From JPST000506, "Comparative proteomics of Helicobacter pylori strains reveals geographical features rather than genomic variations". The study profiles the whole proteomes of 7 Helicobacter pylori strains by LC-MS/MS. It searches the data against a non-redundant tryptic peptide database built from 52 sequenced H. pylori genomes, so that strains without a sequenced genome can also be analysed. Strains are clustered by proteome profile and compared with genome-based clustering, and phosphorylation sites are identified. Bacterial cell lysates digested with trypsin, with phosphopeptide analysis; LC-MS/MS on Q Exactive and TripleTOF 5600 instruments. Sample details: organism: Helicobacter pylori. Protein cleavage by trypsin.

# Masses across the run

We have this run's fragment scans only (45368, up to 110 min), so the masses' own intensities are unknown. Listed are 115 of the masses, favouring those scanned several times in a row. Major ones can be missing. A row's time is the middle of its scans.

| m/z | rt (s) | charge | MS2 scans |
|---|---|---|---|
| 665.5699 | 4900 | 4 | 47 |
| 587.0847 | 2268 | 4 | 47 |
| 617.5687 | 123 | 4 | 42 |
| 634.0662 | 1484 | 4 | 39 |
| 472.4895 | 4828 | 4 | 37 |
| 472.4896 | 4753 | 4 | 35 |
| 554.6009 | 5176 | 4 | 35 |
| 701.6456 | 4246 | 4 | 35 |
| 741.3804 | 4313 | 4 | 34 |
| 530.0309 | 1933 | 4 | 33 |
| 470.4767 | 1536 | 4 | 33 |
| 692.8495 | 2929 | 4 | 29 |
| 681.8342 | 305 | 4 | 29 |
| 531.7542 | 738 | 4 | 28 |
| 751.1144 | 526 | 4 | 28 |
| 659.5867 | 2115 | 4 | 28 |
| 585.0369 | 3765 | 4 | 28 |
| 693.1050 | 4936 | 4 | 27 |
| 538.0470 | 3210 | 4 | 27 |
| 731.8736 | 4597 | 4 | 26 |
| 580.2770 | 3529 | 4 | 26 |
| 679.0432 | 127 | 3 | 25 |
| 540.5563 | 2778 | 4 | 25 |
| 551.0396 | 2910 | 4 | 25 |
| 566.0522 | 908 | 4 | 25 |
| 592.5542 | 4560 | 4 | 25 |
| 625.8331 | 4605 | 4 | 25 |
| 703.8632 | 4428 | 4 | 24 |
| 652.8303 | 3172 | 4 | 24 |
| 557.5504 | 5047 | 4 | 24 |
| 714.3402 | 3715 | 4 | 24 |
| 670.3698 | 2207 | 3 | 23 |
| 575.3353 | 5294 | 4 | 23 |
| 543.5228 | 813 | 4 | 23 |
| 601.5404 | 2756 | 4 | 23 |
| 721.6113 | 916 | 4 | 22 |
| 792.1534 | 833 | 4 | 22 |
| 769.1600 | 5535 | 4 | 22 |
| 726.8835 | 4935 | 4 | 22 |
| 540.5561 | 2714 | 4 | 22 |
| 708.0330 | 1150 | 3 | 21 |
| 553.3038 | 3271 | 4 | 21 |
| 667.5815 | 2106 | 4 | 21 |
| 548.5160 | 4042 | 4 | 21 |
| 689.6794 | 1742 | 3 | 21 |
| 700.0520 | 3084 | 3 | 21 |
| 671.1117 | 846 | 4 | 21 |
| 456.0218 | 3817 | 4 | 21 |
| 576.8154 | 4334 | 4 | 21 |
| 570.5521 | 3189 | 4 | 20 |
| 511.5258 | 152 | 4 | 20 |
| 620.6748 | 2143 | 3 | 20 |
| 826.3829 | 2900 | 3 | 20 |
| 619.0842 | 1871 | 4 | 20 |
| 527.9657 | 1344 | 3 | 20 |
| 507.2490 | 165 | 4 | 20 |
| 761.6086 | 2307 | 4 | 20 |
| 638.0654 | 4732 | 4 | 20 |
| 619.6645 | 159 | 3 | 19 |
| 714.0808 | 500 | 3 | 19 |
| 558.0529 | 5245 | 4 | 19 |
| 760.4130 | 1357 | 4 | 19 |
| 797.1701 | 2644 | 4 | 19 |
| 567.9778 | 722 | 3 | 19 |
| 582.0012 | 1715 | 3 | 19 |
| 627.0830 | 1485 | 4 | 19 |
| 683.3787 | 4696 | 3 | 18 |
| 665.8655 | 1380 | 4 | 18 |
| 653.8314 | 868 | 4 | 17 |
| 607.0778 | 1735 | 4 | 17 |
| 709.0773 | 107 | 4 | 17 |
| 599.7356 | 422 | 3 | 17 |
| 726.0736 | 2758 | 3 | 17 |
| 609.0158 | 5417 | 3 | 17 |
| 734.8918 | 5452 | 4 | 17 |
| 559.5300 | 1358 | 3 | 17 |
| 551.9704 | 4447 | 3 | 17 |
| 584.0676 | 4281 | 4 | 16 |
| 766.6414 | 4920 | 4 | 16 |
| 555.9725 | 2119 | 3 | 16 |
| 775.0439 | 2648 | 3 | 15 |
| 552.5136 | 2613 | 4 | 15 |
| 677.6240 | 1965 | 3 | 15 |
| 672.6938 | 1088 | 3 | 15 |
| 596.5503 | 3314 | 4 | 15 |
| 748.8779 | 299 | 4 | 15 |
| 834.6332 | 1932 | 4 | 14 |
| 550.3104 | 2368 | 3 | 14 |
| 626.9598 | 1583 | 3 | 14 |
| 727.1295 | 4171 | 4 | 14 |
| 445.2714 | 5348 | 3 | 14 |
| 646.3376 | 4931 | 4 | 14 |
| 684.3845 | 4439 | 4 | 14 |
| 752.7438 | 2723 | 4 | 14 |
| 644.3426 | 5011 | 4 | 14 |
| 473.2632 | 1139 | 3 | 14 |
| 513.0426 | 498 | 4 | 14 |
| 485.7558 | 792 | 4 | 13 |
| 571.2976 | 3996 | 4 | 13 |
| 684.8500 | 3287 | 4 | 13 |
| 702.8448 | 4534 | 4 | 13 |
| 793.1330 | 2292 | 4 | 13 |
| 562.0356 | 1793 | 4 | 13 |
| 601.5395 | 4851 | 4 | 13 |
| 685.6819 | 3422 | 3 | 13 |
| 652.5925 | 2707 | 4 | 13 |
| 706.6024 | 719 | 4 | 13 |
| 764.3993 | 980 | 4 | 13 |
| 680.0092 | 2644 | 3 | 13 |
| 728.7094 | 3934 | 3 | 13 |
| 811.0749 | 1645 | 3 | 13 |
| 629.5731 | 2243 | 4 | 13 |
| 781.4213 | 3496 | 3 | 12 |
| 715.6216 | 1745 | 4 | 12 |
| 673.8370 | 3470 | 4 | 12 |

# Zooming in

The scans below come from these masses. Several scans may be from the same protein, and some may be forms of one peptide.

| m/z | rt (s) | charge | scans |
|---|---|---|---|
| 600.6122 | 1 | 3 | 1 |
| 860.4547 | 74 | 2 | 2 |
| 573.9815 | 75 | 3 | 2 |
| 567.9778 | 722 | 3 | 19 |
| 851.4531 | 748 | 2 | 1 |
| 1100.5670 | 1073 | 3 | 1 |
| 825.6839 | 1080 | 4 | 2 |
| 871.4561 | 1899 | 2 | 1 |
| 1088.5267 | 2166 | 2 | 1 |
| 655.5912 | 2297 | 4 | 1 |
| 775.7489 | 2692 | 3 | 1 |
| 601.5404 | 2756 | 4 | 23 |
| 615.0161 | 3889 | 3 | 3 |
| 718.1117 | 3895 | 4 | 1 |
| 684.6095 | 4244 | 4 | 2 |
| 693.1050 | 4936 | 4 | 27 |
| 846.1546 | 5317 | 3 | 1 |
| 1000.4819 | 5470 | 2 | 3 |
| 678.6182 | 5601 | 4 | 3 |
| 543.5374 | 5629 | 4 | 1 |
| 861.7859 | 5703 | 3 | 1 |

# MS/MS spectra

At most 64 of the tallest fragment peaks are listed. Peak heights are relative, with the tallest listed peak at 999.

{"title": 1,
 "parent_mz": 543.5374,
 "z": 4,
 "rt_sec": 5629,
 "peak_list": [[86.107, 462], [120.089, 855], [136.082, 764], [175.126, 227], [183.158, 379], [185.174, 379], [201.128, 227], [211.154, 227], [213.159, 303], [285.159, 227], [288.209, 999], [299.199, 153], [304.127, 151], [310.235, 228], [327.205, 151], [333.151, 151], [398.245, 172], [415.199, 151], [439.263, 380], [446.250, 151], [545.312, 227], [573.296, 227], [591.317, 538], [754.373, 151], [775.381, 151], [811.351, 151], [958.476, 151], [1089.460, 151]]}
Peak identities: 175.126: y1+ +R, 288.209: y2+ +L, 591.317: y5+ +STD, 754.373: y6+ +Y, 958.476: y8+ +FG, 213.159: b2+ +IV, 327.205: b3+ +N, 398.245: b4+ +A, 545.312: b5+ +F, 573.296: y5-H2O+, 299.199: a3+, 285.159: int(VNA), 439.263: int(PLVE)
Peptide call: IVNAFVPLVEMFGYSTDLR
How sure: confident
Protein: Elongation factor G (fusA, P56002)

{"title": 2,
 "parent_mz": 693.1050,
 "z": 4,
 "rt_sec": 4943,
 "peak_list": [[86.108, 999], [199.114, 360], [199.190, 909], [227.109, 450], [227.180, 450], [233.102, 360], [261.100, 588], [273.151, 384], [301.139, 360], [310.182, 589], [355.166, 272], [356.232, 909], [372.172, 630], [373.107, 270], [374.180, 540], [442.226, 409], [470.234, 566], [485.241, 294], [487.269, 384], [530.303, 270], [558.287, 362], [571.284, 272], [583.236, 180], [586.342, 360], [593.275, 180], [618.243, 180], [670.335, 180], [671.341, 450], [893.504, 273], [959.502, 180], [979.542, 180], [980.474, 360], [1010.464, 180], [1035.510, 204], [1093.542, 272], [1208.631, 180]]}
Peak identities: 310.182: y2+ +YK, 586.342: y4+ +YL, 893.504: y7+ +VAH, 227.180: b2+ +LL, 356.232: b3+ +E, 487.269: b4+ +M, 355.166: int(QPE), 372.172: int(AHY), 374.180: int(LEM), 470.234: int(PESGV)
Peptide call: LLEMISQPESGVMNFLSVAHYLYK
How sure: leaning
Other candidates: LLEMIAQPESGVM[+15.9949]NFLSVAHYLYK, doubtful
The fragments do not clearly separate these candidates.
Protein: DUF5644 domain-containing protein (F7218_01720, A0A7K1NYY0), if the peptide is right

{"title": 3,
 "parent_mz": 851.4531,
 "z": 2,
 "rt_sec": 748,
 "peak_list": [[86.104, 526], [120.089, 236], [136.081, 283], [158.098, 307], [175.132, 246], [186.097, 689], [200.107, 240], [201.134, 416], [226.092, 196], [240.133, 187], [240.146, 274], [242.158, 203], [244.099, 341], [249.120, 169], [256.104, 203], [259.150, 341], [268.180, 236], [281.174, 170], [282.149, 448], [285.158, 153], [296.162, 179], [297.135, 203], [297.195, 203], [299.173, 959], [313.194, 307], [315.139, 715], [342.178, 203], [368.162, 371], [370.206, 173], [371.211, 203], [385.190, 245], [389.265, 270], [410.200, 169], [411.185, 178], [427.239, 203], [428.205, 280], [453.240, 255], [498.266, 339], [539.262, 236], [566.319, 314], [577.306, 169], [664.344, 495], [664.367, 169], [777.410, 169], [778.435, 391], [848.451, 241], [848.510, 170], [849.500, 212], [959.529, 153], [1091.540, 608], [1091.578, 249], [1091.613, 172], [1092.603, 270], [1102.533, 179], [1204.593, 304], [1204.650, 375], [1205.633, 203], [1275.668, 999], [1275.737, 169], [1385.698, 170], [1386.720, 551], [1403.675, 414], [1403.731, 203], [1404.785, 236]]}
Peak identities: 389.265: y3+ +LTR, 664.367: y6+ +SST, 848.510: y8+ +AI, 1091.578: y10+ +NE, 1204.650: y11+ +I, 1275.668: y12+ +A, 1403.731: y13+ +Q, 299.173: b3+ +NAI, 427.239: b4+ +Q, 498.266: b5+ +A, 259.150: y2-NH3+, 959.529: y9-H2O+, 1385.698: y13-H2O+, 1386.720: y13-NH3+, 282.149: b3-NH3+, 410.200: b4-NH3+, 158.098: a2+, 313.194: int(AIQ), 1205.633: y11+ M+1
Peptide call: NAIQAINEAISSTLTR
How sure: fairly confident
Protein: a variant or close relative of Protein translocase subunit SecF (secF, O26073)

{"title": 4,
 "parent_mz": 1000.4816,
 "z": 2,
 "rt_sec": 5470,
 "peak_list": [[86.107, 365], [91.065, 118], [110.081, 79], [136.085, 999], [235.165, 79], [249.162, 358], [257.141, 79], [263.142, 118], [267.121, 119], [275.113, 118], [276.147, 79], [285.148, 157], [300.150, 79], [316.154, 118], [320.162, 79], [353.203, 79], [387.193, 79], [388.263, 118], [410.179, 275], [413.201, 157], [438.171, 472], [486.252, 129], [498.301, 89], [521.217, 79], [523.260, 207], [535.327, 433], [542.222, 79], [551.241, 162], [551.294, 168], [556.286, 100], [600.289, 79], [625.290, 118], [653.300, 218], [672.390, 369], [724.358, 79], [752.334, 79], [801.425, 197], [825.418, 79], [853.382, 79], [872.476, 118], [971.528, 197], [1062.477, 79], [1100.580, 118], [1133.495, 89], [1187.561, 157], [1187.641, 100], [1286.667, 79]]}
Peak identities: 388.263: y4+, 535.327: y5+ +F, 672.390: y6+ +H, 801.425: y7+ +E, 872.476: y8+ +A, 971.528: y9+ +V, 486.252: y9++, 1100.580: y10+ +E, 1187.641: y11+ +S, 1286.667: y12+ +V, 275.113: b2+ +[-17.0265]-QY, 438.171: b3+ +Y, 551.241: b4+ +I, 724.358: b12-H2O++, 410.179: a3+, 523.260: a4+, 316.154: int(VSE), 387.193: int(SEVA), 413.201: int(HFAG)
Peptide call: [-17.0265]-QYYIYVSEVAEHFAGLK
How sure: confident
Protein: Heme oxygenase HugZ (hugZ, O25087)

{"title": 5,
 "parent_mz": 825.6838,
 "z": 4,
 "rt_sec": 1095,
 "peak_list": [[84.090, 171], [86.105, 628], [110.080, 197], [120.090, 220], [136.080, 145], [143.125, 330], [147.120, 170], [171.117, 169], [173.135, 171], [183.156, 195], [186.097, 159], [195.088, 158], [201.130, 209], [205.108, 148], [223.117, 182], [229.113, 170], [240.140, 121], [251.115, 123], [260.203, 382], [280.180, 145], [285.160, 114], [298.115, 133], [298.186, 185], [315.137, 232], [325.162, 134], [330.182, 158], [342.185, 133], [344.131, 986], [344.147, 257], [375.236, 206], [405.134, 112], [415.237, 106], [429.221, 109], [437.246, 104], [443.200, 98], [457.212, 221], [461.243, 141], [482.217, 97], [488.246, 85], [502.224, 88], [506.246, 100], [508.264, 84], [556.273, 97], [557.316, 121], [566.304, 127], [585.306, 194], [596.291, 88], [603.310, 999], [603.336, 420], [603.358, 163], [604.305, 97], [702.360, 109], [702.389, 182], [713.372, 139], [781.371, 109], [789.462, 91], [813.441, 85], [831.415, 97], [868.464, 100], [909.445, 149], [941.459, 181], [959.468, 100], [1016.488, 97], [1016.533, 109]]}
Peak identities: 260.203: y2+ +LK, 375.236: y3+ +D, 506.246: y4+ +M, 603.310: y5+ +P, 702.389: y6+ +V, 831.415: y7+ +E, 959.468: y8+ +Q, 1016.488: y9+ +G, 171.117: b2+ +GL, 342.185: b4+ +GN, 603.336: b17+++, 488.246: y4-H2O+, 813.441: y7-H2O+, 941.459: y8-H2O+, 556.273: y10-H2O++, 781.371: y14-H2O++, 325.162: b4-NH3+, 437.246: b5-H2O+, 585.306: b6-NH3+, 285.160: int(LGN), 315.137: int(GQE), 344.131: int(PMD), 443.200: int(VPMD), 457.212: int(EVPM), 461.243: int(PISY), 604.305: y5+ M+1
Peptide call: GLGNLFSLVHESQKPISYLSIGQEVPMDLK
How sure: fairly confident
Protein: a variant or close relative of Flagellar biosynthesis protein FlhF (flhF, O25679)

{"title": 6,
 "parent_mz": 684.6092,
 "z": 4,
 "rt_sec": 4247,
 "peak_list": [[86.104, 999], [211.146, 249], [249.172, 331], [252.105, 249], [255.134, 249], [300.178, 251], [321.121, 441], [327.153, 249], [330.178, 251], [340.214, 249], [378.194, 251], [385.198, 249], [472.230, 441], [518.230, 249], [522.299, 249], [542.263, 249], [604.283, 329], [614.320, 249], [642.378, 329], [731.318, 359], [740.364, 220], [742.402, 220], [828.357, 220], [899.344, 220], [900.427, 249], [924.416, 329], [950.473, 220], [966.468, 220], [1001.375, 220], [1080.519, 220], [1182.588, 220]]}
Peak identities: nothing assigned
Peptide call: no confident match

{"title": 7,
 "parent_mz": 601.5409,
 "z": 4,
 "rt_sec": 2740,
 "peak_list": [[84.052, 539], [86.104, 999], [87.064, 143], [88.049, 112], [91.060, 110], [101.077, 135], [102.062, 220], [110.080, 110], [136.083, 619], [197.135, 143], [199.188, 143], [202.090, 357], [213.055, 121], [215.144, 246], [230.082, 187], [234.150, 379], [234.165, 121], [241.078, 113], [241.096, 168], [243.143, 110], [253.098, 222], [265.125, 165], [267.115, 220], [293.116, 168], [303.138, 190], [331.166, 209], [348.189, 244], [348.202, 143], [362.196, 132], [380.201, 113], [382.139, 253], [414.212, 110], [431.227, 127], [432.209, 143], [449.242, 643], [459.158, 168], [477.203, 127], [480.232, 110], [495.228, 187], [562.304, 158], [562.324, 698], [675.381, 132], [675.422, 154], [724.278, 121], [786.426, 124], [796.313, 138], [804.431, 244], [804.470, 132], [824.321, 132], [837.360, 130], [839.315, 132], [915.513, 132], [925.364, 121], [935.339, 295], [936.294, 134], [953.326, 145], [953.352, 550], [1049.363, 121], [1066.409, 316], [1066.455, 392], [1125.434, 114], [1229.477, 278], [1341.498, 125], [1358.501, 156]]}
Peak identities: 234.150: y2+ +SK, 348.189: y3+ +N, 449.242: y4+ +T, 562.324: y5+ +L, 675.422: y6+ +I, 804.431: y7+ +E, 230.082: b2+ +ND, 459.158: b4+ +DN, 824.321: b7+ +IDH, 953.352: b8+ +E, 477.203: b8++, 1066.455: b9+ +I, 1229.477: b10+ +Y, 1358.501: b11+ +E, 331.166: y3-NH3+, 431.227: y4-H2O+, 432.209: y4-NH3+, 786.426: y7-H2O+, 915.513: y8-NH3+, 213.055: b2-NH3+, 935.339: b8-H2O+, 1341.498: b11-NH3+, 202.090: a2+, 925.364: a8+, 215.144: int(LT), 253.098: int(DH), 267.115: int(HE), 293.116: int(YE), 380.201: int(HEI), 382.139: int(DHE), 495.228: int(IDHE)
Peptide call: NDDNIDHEIYELQEILTNSK
How sure: confident
Protein: DUF5644 domain-containing protein (F7218_01720, A0A7K1NYY0)

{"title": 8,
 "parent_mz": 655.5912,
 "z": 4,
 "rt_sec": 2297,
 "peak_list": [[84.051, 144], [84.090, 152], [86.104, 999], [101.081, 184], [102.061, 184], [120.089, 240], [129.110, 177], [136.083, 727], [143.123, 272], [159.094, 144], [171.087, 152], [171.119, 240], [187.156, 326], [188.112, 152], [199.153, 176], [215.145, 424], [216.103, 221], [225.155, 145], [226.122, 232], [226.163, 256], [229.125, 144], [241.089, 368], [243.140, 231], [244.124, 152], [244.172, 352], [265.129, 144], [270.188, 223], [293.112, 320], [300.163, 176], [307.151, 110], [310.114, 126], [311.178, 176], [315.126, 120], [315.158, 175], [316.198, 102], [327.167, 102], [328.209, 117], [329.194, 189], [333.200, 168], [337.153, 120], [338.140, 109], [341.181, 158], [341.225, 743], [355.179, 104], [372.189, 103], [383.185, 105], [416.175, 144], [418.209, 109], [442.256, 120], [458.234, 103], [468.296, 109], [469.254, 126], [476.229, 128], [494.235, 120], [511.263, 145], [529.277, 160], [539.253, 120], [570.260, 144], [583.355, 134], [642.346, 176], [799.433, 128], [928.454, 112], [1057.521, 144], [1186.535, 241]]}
Peak identities: 244.172: y2+ +PK, 341.225: y3+ +P, 171.119: y3++, 583.355: y5+ +NK, 799.433: y7+ +SE, 928.454: y8+ +E, 1057.521: y9+ +E, 529.277: y9++, 1186.535: y10+ +E, 215.145: b2+ +TL, 316.198: b3+ +T, 226.163: y2-H2O+, 642.346: b7-H2O+, 270.188: int(VVA), 300.163: int(AVE), 372.189: int(ENK), 469.254: int(ENKP)
Peptide call: TLTSSGLYEIVVAVEEESENKPPK
How sure: fairly confident
Protein: a variant or close relative of Flagellar biosynthesis protein FlhF (flhF, O25679)

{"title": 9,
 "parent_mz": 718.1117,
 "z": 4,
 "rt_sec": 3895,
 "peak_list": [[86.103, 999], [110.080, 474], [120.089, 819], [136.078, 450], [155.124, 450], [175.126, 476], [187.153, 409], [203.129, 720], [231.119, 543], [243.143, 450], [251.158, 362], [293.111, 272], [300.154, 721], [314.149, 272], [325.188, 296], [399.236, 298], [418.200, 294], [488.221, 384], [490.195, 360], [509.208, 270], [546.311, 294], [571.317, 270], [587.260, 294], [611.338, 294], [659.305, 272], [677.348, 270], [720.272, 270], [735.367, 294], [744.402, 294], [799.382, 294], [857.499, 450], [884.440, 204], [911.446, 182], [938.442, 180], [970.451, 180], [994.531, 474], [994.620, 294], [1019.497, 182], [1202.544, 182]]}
Peak identities: 175.126: y1+ +R, 744.402: y6+, 857.499: y7+ +L, 994.531: y8+ +H, 231.119: b2+ +VM, 243.143: y4-NH3++, 314.149: b3-H2O+, 203.129: a2+, 300.154: int(GEL), 490.195: int(MTQE)
Peptide call: VMTQEETGQTLIGGMGELHLEIIVDR
How sure: tentative
Protein: Elongation factor G (fusA, P56002), if the peptide is right

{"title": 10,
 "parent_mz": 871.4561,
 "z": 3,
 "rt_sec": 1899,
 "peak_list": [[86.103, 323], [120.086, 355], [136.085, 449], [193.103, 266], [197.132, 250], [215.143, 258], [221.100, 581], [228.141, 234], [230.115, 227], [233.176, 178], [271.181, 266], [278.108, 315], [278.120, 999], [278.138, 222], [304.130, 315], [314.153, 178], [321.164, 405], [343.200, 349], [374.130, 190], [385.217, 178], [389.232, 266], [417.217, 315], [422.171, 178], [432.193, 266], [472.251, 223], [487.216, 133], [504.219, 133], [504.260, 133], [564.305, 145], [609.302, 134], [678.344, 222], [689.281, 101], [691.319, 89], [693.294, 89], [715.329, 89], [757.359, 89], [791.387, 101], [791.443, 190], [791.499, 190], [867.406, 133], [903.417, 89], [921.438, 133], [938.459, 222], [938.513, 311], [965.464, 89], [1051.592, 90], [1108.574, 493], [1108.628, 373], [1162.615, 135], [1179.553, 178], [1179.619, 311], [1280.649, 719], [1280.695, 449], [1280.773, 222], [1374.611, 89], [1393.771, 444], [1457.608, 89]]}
Peak identities: 564.305: y4+, 678.344: y5+ +N, 791.443: y6+ +I, 1162.615: b20++, 1108.574: y19-H2O++
Peptide call: HKISAYGC[+57.0215]NILNLHAEINKFNR
How sure: tentative
Protein: MarR family transcriptional regulator (AA977_02430, A0A1A9HBK6), if the peptide is right

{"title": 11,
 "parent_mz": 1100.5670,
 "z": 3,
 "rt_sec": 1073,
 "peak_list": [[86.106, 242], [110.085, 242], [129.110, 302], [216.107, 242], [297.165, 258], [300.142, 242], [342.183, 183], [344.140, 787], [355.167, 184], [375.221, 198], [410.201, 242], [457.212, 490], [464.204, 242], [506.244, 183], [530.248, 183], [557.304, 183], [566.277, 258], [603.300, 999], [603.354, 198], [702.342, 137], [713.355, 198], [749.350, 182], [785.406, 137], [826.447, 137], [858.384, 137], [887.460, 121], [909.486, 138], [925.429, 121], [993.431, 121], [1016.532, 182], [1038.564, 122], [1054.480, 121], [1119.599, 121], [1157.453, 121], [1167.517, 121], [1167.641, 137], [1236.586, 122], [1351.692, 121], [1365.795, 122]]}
Peak identities: 375.221: y3+ +DLK, 603.300: y5+ +PM, 1016.532: y9+, 342.183: b4+, 1038.564: b10+, 1167.641: b11+ +E, 785.406: b8-NH3+, 457.212: int(EVPM)
Peptide call: GLGNLFSLVHESQKPISYLSIGQEVPMDLK
How sure: tentative
Protein: a variant or close relative of Flagellar biosynthesis protein FlhF (flhF, O25679), if the peptide is right

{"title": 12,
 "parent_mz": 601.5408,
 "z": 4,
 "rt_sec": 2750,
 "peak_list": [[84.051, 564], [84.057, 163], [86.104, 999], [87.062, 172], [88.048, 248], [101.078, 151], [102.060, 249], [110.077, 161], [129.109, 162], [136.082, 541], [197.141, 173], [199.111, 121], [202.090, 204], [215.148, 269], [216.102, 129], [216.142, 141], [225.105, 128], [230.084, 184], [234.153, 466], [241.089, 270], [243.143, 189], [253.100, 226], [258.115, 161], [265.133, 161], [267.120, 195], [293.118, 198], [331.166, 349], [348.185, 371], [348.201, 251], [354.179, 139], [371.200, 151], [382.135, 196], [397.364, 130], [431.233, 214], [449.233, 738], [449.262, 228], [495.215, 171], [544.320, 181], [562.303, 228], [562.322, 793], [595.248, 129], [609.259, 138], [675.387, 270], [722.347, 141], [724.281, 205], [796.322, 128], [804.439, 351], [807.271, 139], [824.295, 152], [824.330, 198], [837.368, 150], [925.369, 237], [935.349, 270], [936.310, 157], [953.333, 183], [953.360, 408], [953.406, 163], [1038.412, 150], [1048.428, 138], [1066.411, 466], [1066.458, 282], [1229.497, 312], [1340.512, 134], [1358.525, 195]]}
Same precursor as scan 7 and at about the same time. The peaks in common include that scan's b9+, b10+, b11+, y2+, y3+, y4+, y5+ and y7+.
Peak identities: 234.153: y2+ +SK, 348.185: y3+ +N, 449.233: y4+ +T, 562.322: y5+ +L, 675.387: y6+ +I, 804.439: y7+ +E, 230.084: b2+ +ND, 824.330: b7+, 953.360: b8+ +E, 1066.458: b9+ +I, 1229.497: b10+ +Y, 1358.525: b11+ +E, 216.142: y2-H2O+, 331.166: y3-NH3+, 431.233: y4-H2O+, 544.320: y5-H2O+, 807.271: b7-NH3+, 935.349: b8-H2O+, 936.310: b8-NH3+, 1048.428: b9-H2O+, 1340.512: b11-H2O+, 202.090: a2+, 796.322: a7+, 925.369: a8+, 216.102: int(TN), 293.118: int(YE), 382.135: int(DHE), 495.215: int(IDHE)
Peptide call: NDDNIDHEIYELQEILTNSK
How sure: confident
Protein: DUF5644 domain-containing protein (F7218_01720, A0A7K1NYY0)

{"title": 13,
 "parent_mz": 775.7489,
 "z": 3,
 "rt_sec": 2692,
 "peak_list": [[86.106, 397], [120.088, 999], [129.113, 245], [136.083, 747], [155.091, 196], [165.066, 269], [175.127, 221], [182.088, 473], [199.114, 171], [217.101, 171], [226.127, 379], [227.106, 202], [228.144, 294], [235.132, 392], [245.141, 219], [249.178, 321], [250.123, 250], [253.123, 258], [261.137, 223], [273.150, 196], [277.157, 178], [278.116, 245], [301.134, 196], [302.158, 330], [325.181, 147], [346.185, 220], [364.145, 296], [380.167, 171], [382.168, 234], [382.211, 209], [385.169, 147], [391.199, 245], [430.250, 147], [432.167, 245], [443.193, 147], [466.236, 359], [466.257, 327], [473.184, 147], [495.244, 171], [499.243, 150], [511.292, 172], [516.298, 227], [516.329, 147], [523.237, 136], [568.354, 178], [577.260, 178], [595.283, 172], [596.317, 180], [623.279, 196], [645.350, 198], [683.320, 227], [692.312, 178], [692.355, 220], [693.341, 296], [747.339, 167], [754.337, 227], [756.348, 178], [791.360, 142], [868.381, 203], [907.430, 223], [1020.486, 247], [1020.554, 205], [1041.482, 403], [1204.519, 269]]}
Peak identities: nothing assigned
Peptide call: no reliable match

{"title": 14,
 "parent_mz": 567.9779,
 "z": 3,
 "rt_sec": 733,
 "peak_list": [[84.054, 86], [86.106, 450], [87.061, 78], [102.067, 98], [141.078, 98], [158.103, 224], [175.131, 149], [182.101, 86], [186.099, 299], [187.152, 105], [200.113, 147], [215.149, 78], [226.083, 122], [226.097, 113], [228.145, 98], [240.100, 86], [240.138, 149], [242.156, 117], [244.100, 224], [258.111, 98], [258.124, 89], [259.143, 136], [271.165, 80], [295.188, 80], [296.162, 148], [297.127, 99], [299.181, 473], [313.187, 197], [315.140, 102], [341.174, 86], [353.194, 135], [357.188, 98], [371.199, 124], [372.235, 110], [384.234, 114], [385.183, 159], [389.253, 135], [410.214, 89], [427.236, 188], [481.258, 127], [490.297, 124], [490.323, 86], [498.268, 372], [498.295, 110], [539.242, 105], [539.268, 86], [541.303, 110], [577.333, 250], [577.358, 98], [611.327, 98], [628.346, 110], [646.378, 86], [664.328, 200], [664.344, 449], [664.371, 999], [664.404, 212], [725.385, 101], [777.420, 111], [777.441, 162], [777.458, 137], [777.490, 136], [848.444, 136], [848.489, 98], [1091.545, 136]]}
The same neutral mass as scan 3, in a different charge state and at about the same time. Recurring here: that scan's b3+, b4+, b5+ and y6+.
Peak identities: 389.253: y3+ +LTR, 490.297: y4+ +T, 577.333: y5+ +S, 664.371: y6+ +S, 777.441: y7+ +I, 848.489: y8+ +A, 1091.545: y10+ +NE, 299.181: b3+ +NAI, 427.236: b4+ +Q, 498.268: b5+ +A, 725.385: b7+ +IN, 259.143: y2-NH3+, 372.235: y3-NH3+, 646.378: y6-H2O+, 410.214: b4-NH3+, 481.258: b5-NH3+, 313.187: int(AIQ)
Peptide call: NAIQAINEAISSTLTR
How sure: confident
Protein: a variant or close relative of Protein translocase subunit SecF (secF, O26073)

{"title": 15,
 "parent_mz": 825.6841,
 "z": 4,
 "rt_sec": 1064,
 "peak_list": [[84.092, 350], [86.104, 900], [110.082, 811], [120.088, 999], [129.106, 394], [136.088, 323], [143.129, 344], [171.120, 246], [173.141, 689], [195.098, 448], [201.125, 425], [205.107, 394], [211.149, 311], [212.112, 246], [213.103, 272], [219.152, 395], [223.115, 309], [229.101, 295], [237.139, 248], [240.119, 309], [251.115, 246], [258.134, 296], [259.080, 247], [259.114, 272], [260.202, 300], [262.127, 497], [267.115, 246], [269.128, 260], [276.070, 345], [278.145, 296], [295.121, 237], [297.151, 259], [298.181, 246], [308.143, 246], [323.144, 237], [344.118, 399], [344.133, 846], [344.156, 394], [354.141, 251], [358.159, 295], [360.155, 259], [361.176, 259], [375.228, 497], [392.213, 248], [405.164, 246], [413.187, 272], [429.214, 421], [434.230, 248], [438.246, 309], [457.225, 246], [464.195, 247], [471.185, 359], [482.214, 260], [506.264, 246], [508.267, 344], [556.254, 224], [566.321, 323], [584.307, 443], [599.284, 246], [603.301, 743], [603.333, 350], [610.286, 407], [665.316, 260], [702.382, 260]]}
Same precursor as scan 5. Recurring here: scan 5's b2+, y2+, y3+ and y6+.
Peak identities: 260.202: y2+ +LK, 375.228: y3+ +D, 506.264: y4+ +M, 603.333: y5+ +P, 702.382: y6+ +V, 171.120: b2+ +GL, 584.307: b11++, 129.106: y1-H2O+, 438.246: b5-NH3+
Peptide call: GLGNLFSLVHESQKPISYLSIGQEVPMDLK
How sure: tentative
Protein: a variant or close relative of Flagellar biosynthesis protein FlhF (flhF, O25679), if the peptide is right

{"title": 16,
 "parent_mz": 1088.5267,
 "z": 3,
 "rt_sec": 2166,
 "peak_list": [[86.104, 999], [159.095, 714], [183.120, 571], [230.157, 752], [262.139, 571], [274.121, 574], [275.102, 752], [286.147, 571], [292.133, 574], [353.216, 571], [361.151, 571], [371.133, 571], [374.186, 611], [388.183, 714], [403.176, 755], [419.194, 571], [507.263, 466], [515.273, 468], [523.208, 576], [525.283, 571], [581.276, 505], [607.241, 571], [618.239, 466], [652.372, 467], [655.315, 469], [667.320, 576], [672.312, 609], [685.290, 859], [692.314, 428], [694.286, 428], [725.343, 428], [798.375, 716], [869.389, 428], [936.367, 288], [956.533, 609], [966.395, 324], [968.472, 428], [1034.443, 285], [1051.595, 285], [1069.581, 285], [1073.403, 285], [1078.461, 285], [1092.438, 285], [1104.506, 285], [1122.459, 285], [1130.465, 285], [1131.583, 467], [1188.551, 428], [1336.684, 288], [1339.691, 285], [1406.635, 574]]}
Peak identities: nothing assigned
Peptide call: no peptide assigned

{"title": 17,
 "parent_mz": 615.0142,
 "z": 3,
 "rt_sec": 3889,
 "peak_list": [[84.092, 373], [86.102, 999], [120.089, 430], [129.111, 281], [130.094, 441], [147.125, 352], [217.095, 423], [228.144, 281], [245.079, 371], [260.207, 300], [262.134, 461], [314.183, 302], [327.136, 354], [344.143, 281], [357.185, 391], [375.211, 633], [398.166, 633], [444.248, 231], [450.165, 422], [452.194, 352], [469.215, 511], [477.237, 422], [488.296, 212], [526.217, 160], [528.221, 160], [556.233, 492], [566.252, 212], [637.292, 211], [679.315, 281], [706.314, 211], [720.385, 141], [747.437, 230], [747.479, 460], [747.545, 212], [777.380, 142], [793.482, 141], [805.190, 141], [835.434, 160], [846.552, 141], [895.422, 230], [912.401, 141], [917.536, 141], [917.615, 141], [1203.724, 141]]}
Peak identities: nothing assigned
Peptide call: no confident match

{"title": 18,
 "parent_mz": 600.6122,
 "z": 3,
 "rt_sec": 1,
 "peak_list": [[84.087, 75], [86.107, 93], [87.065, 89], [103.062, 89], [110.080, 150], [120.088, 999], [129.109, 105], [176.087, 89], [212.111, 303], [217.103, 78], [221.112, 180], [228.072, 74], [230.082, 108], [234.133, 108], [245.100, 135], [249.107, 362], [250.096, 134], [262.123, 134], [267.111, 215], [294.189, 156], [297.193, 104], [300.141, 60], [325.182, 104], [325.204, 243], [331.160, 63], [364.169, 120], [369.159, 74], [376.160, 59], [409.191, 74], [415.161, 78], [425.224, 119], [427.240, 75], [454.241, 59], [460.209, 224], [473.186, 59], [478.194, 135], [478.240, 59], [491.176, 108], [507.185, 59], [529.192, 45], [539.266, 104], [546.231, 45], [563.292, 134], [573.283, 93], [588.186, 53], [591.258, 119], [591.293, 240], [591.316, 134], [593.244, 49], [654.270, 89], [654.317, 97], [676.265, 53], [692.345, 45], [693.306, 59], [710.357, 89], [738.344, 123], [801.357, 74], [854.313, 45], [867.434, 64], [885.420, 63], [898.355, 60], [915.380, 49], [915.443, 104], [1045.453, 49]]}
Peak identities: 294.189: y2+ +FK, 425.224: y3+ +M, 539.266: y4+ +N, 654.270: y5+ +D, 801.357: y6+ +F, 915.380: y7+ +N, 267.111: b2+ +EH, 364.169: b3+ +P, 478.194: b4+ +N, 591.293: b5+ +L, 738.344: b6+ +F, 885.420: b7+ +F, 898.355: y7-NH3+, 1045.453: y8-NH3+, 249.107: b2-H2O+, 460.209: b4-H2O+, 573.283: b5-H2O+, 867.434: b7-H2O+, 563.292: a5+, 710.357: a6+, 325.182: int(PNL), 409.191: int(FFN)
Peptide call: EHPNLFFNFDNMFK
How sure: confident
Protein: UPF0763 protein HP_0664 (HP_0664, P64663)

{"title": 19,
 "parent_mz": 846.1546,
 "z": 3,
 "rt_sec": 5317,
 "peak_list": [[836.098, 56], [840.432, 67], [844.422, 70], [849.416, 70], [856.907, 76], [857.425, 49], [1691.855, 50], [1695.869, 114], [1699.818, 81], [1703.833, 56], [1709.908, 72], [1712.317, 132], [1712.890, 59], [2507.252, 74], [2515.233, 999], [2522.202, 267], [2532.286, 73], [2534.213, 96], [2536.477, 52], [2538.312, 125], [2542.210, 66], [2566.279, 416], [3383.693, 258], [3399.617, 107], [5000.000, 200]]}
Peak identities: nothing assigned
Peptide call: no peptide assigned

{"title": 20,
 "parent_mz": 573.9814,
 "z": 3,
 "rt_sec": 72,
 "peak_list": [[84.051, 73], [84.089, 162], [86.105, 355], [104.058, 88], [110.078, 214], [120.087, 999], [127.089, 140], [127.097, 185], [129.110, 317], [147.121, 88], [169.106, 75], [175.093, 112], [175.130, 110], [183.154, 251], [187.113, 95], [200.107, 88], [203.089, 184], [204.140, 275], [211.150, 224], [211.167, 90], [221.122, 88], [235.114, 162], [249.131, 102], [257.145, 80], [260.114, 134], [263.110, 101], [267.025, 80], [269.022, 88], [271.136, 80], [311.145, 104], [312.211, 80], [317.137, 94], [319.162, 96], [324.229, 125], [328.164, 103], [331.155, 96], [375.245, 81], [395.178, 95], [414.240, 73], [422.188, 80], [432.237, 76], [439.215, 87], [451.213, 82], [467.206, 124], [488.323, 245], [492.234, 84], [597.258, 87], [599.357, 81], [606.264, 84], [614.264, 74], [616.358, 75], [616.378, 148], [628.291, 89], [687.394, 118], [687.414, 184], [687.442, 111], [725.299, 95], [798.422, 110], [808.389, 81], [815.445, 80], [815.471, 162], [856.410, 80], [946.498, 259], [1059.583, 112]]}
Peak identities: 375.245: y3+ +SLR, 488.323: y4+ +L, 616.378: y5+ +Q, 687.414: y6+ +A, 815.471: y7+ +Q, 946.498: y8+ +M, 1059.583: y9+ +I, 203.089: b2+ +AM, 451.213: b4+ +FT, 599.357: y5-NH3+, 798.422: y7-NH3+, 175.093: a2+, 324.229: int(PLI), 328.164: int(QAQ)
Peptide call: AMFTPLIMQAQLSLR
How sure: confident
Protein: MCE family protein (F7218_03135, A0A7K1P076)

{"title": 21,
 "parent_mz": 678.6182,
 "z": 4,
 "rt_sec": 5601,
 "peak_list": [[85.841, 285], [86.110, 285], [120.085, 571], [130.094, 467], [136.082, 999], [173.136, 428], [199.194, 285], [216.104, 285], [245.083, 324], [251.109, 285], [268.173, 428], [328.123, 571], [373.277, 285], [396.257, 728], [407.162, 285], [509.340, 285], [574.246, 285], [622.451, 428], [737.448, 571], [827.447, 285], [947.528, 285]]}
Peak identities: 373.277: y3+ +LIK, 396.257: b4+, 509.340: b5+ +I, 737.448: b7+ +LD
Peptide call: KPAVILDLDETVLNTFDYAGYLIK
How sure: fairly confident
Protein: 5'-nucleotidase, lipoprotein e(P4) family (HGK51_06145, A0ABD7CDB6)

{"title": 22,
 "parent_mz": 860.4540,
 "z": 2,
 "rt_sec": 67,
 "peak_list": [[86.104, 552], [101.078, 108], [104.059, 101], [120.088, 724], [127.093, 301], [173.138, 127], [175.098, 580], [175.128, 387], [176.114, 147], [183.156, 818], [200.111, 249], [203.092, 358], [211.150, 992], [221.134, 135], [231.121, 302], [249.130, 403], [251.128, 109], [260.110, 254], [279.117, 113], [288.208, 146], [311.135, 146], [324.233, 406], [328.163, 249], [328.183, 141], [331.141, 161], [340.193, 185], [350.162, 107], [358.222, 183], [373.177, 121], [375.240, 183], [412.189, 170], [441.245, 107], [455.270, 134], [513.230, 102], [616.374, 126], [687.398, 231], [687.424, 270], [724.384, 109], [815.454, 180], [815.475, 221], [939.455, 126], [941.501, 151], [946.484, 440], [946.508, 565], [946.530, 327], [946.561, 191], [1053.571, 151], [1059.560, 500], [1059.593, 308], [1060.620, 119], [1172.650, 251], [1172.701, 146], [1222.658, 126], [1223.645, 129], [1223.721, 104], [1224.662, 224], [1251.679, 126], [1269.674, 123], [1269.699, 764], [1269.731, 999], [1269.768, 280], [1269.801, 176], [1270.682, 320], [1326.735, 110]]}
Same neutral mass as scan 20, at another charge and at about the same time. The peaks in common include scan 20's b2+, y3+, y5+, y6+, y7+, y8+ and y9+.
Peak identities: 175.128: y1+ +R, 288.208: y2+ +L, 375.240: y3+ +S, 616.374: y5+ +QL, 687.424: y6+ +A, 815.475: y7+ +Q, 946.508: y8+ +M, 1059.593: y9+ +I, 1172.701: y10+ +L, 1269.731: y11+ +P, 203.092: b2+ +AM, 350.162: b3+ +F, 358.222: y3-NH3+, 1251.679: y11-H2O+, 175.098: a2+, 324.233: int(PLI), 328.163: int(QAQ), 441.245: int(QAQL), 455.270: int(PLIM)
Peptide call: AMFTPLIMQAQLSLR
How sure: confident
Protein: MCE family protein (F7218_03135, A0A7K1P076)

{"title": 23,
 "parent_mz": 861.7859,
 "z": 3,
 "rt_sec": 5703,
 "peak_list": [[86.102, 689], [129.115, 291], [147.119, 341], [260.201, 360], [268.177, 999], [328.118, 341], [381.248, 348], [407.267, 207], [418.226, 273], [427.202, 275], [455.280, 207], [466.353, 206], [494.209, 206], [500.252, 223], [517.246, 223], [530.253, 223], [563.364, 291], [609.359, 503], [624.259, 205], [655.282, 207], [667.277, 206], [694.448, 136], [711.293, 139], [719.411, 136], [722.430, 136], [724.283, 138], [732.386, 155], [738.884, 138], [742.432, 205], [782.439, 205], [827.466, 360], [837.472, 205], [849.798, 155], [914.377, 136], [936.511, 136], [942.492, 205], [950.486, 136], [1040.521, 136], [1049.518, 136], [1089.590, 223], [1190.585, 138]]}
Peak identities: 260.201: y2+ +IK, 827.466: y7+, 942.492: y8+ +D, 1190.585: y10+ +TF, 381.248: b4+, 609.359: b6+ +LD, 722.430: b7+ +L, 837.472: b8+ +D, 694.448: a7+, 455.280: int(ILDL)
Peptide call: PAVILDLDETVLNTFDYAGYLIK
How sure: fairly confident
Protein: 5'-nucleotidase, lipoprotein e(P4) family (HGK51_06145, A0ABD7CDB6)

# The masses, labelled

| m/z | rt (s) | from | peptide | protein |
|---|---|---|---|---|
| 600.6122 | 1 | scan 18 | EHPNLFFNFDNMFK | HP_0664 |
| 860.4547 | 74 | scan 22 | AMFTPLIMQAQLSLR | MCE family protein (A0A7K1P076) |
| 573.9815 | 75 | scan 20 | AMFTPLIMQAQLSLR | MCE family protein (A0A7K1P076) |
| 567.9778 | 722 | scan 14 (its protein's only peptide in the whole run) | NAIQAINEAISSTLTR | a variant or close relative of secF (rests on one peptide) |
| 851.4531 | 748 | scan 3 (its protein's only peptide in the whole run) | NAIQAINEAISSTLTR | a variant or close relative of secF (rests on one peptide) |
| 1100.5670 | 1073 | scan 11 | GLGNLFSLVHESQKPISYLSIGQEVPMDLK (uncertain) | a variant or close relative of flhF, if the peptide is right |
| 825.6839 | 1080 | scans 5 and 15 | GLGNLFSLVHESQKPISYLSIGQEVPMDLK | a variant or close relative of flhF |
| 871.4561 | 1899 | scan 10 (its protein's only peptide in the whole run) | HKISAYGC[+57.0215]NILNLHAEINKFNR (uncertain) | MarR family transcriptional regulator (A0A1A9HBK6), if the peptide is right (rests on one peptide) |
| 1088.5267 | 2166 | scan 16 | unassigned | - |
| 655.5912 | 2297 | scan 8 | TLTSSGLYEIVVAVEEESENKPPK | a variant or close relative of flhF |
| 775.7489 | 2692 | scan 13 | unassigned | - |
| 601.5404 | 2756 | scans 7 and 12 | NDDNIDHEIYELQEILTNSK | DUF5644 domain-containing protein (A0A7K1NYY0) |
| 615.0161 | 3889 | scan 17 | unassigned | - |
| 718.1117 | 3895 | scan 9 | VMTQEETGQTLIGGMGELHLEIIVDR (uncertain) | fusA, if the peptide is right |
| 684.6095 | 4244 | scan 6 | unassigned | - |
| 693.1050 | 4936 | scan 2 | LLEMISQPESGVMNFLSVAHYLYK (uncertain) | DUF5644 domain-containing protein (A0A7K1NYY0), if the peptide is right |
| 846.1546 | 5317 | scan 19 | unassigned | - |
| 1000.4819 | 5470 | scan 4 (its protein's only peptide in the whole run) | [-17.0265]-QYYIYVSEVAEHFAGLK | hugZ (rests on one peptide) |
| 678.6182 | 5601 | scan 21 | KPAVILDLDETVLNTFDYAGYLIK | 5'-nucleotidase, lipoprotein e(P4) family (A0ABD7CDB6) |
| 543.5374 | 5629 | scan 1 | IVNAFVPLVEMFGYSTDLR | fusA |
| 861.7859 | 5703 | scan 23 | PAVILDLDETVLNTFDYAGYLIK | 5'-nucleotidase, lipoprotein e(P4) family (A0ABD7CDB6) |

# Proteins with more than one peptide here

- Scans 5 and 8: 2 peptides of Flagellar biosynthesis protein FlhF (flhF, O25679) or of its close relatives. Scans 11 and 15 may belong here too.
- Scans 21 and 23: 2 peptides of 5'-nucleotidase, lipoprotein e(P4) family (HGK51_06145, A0ABD7CDB6). These scans cover residues 67-90 of its 245 residues.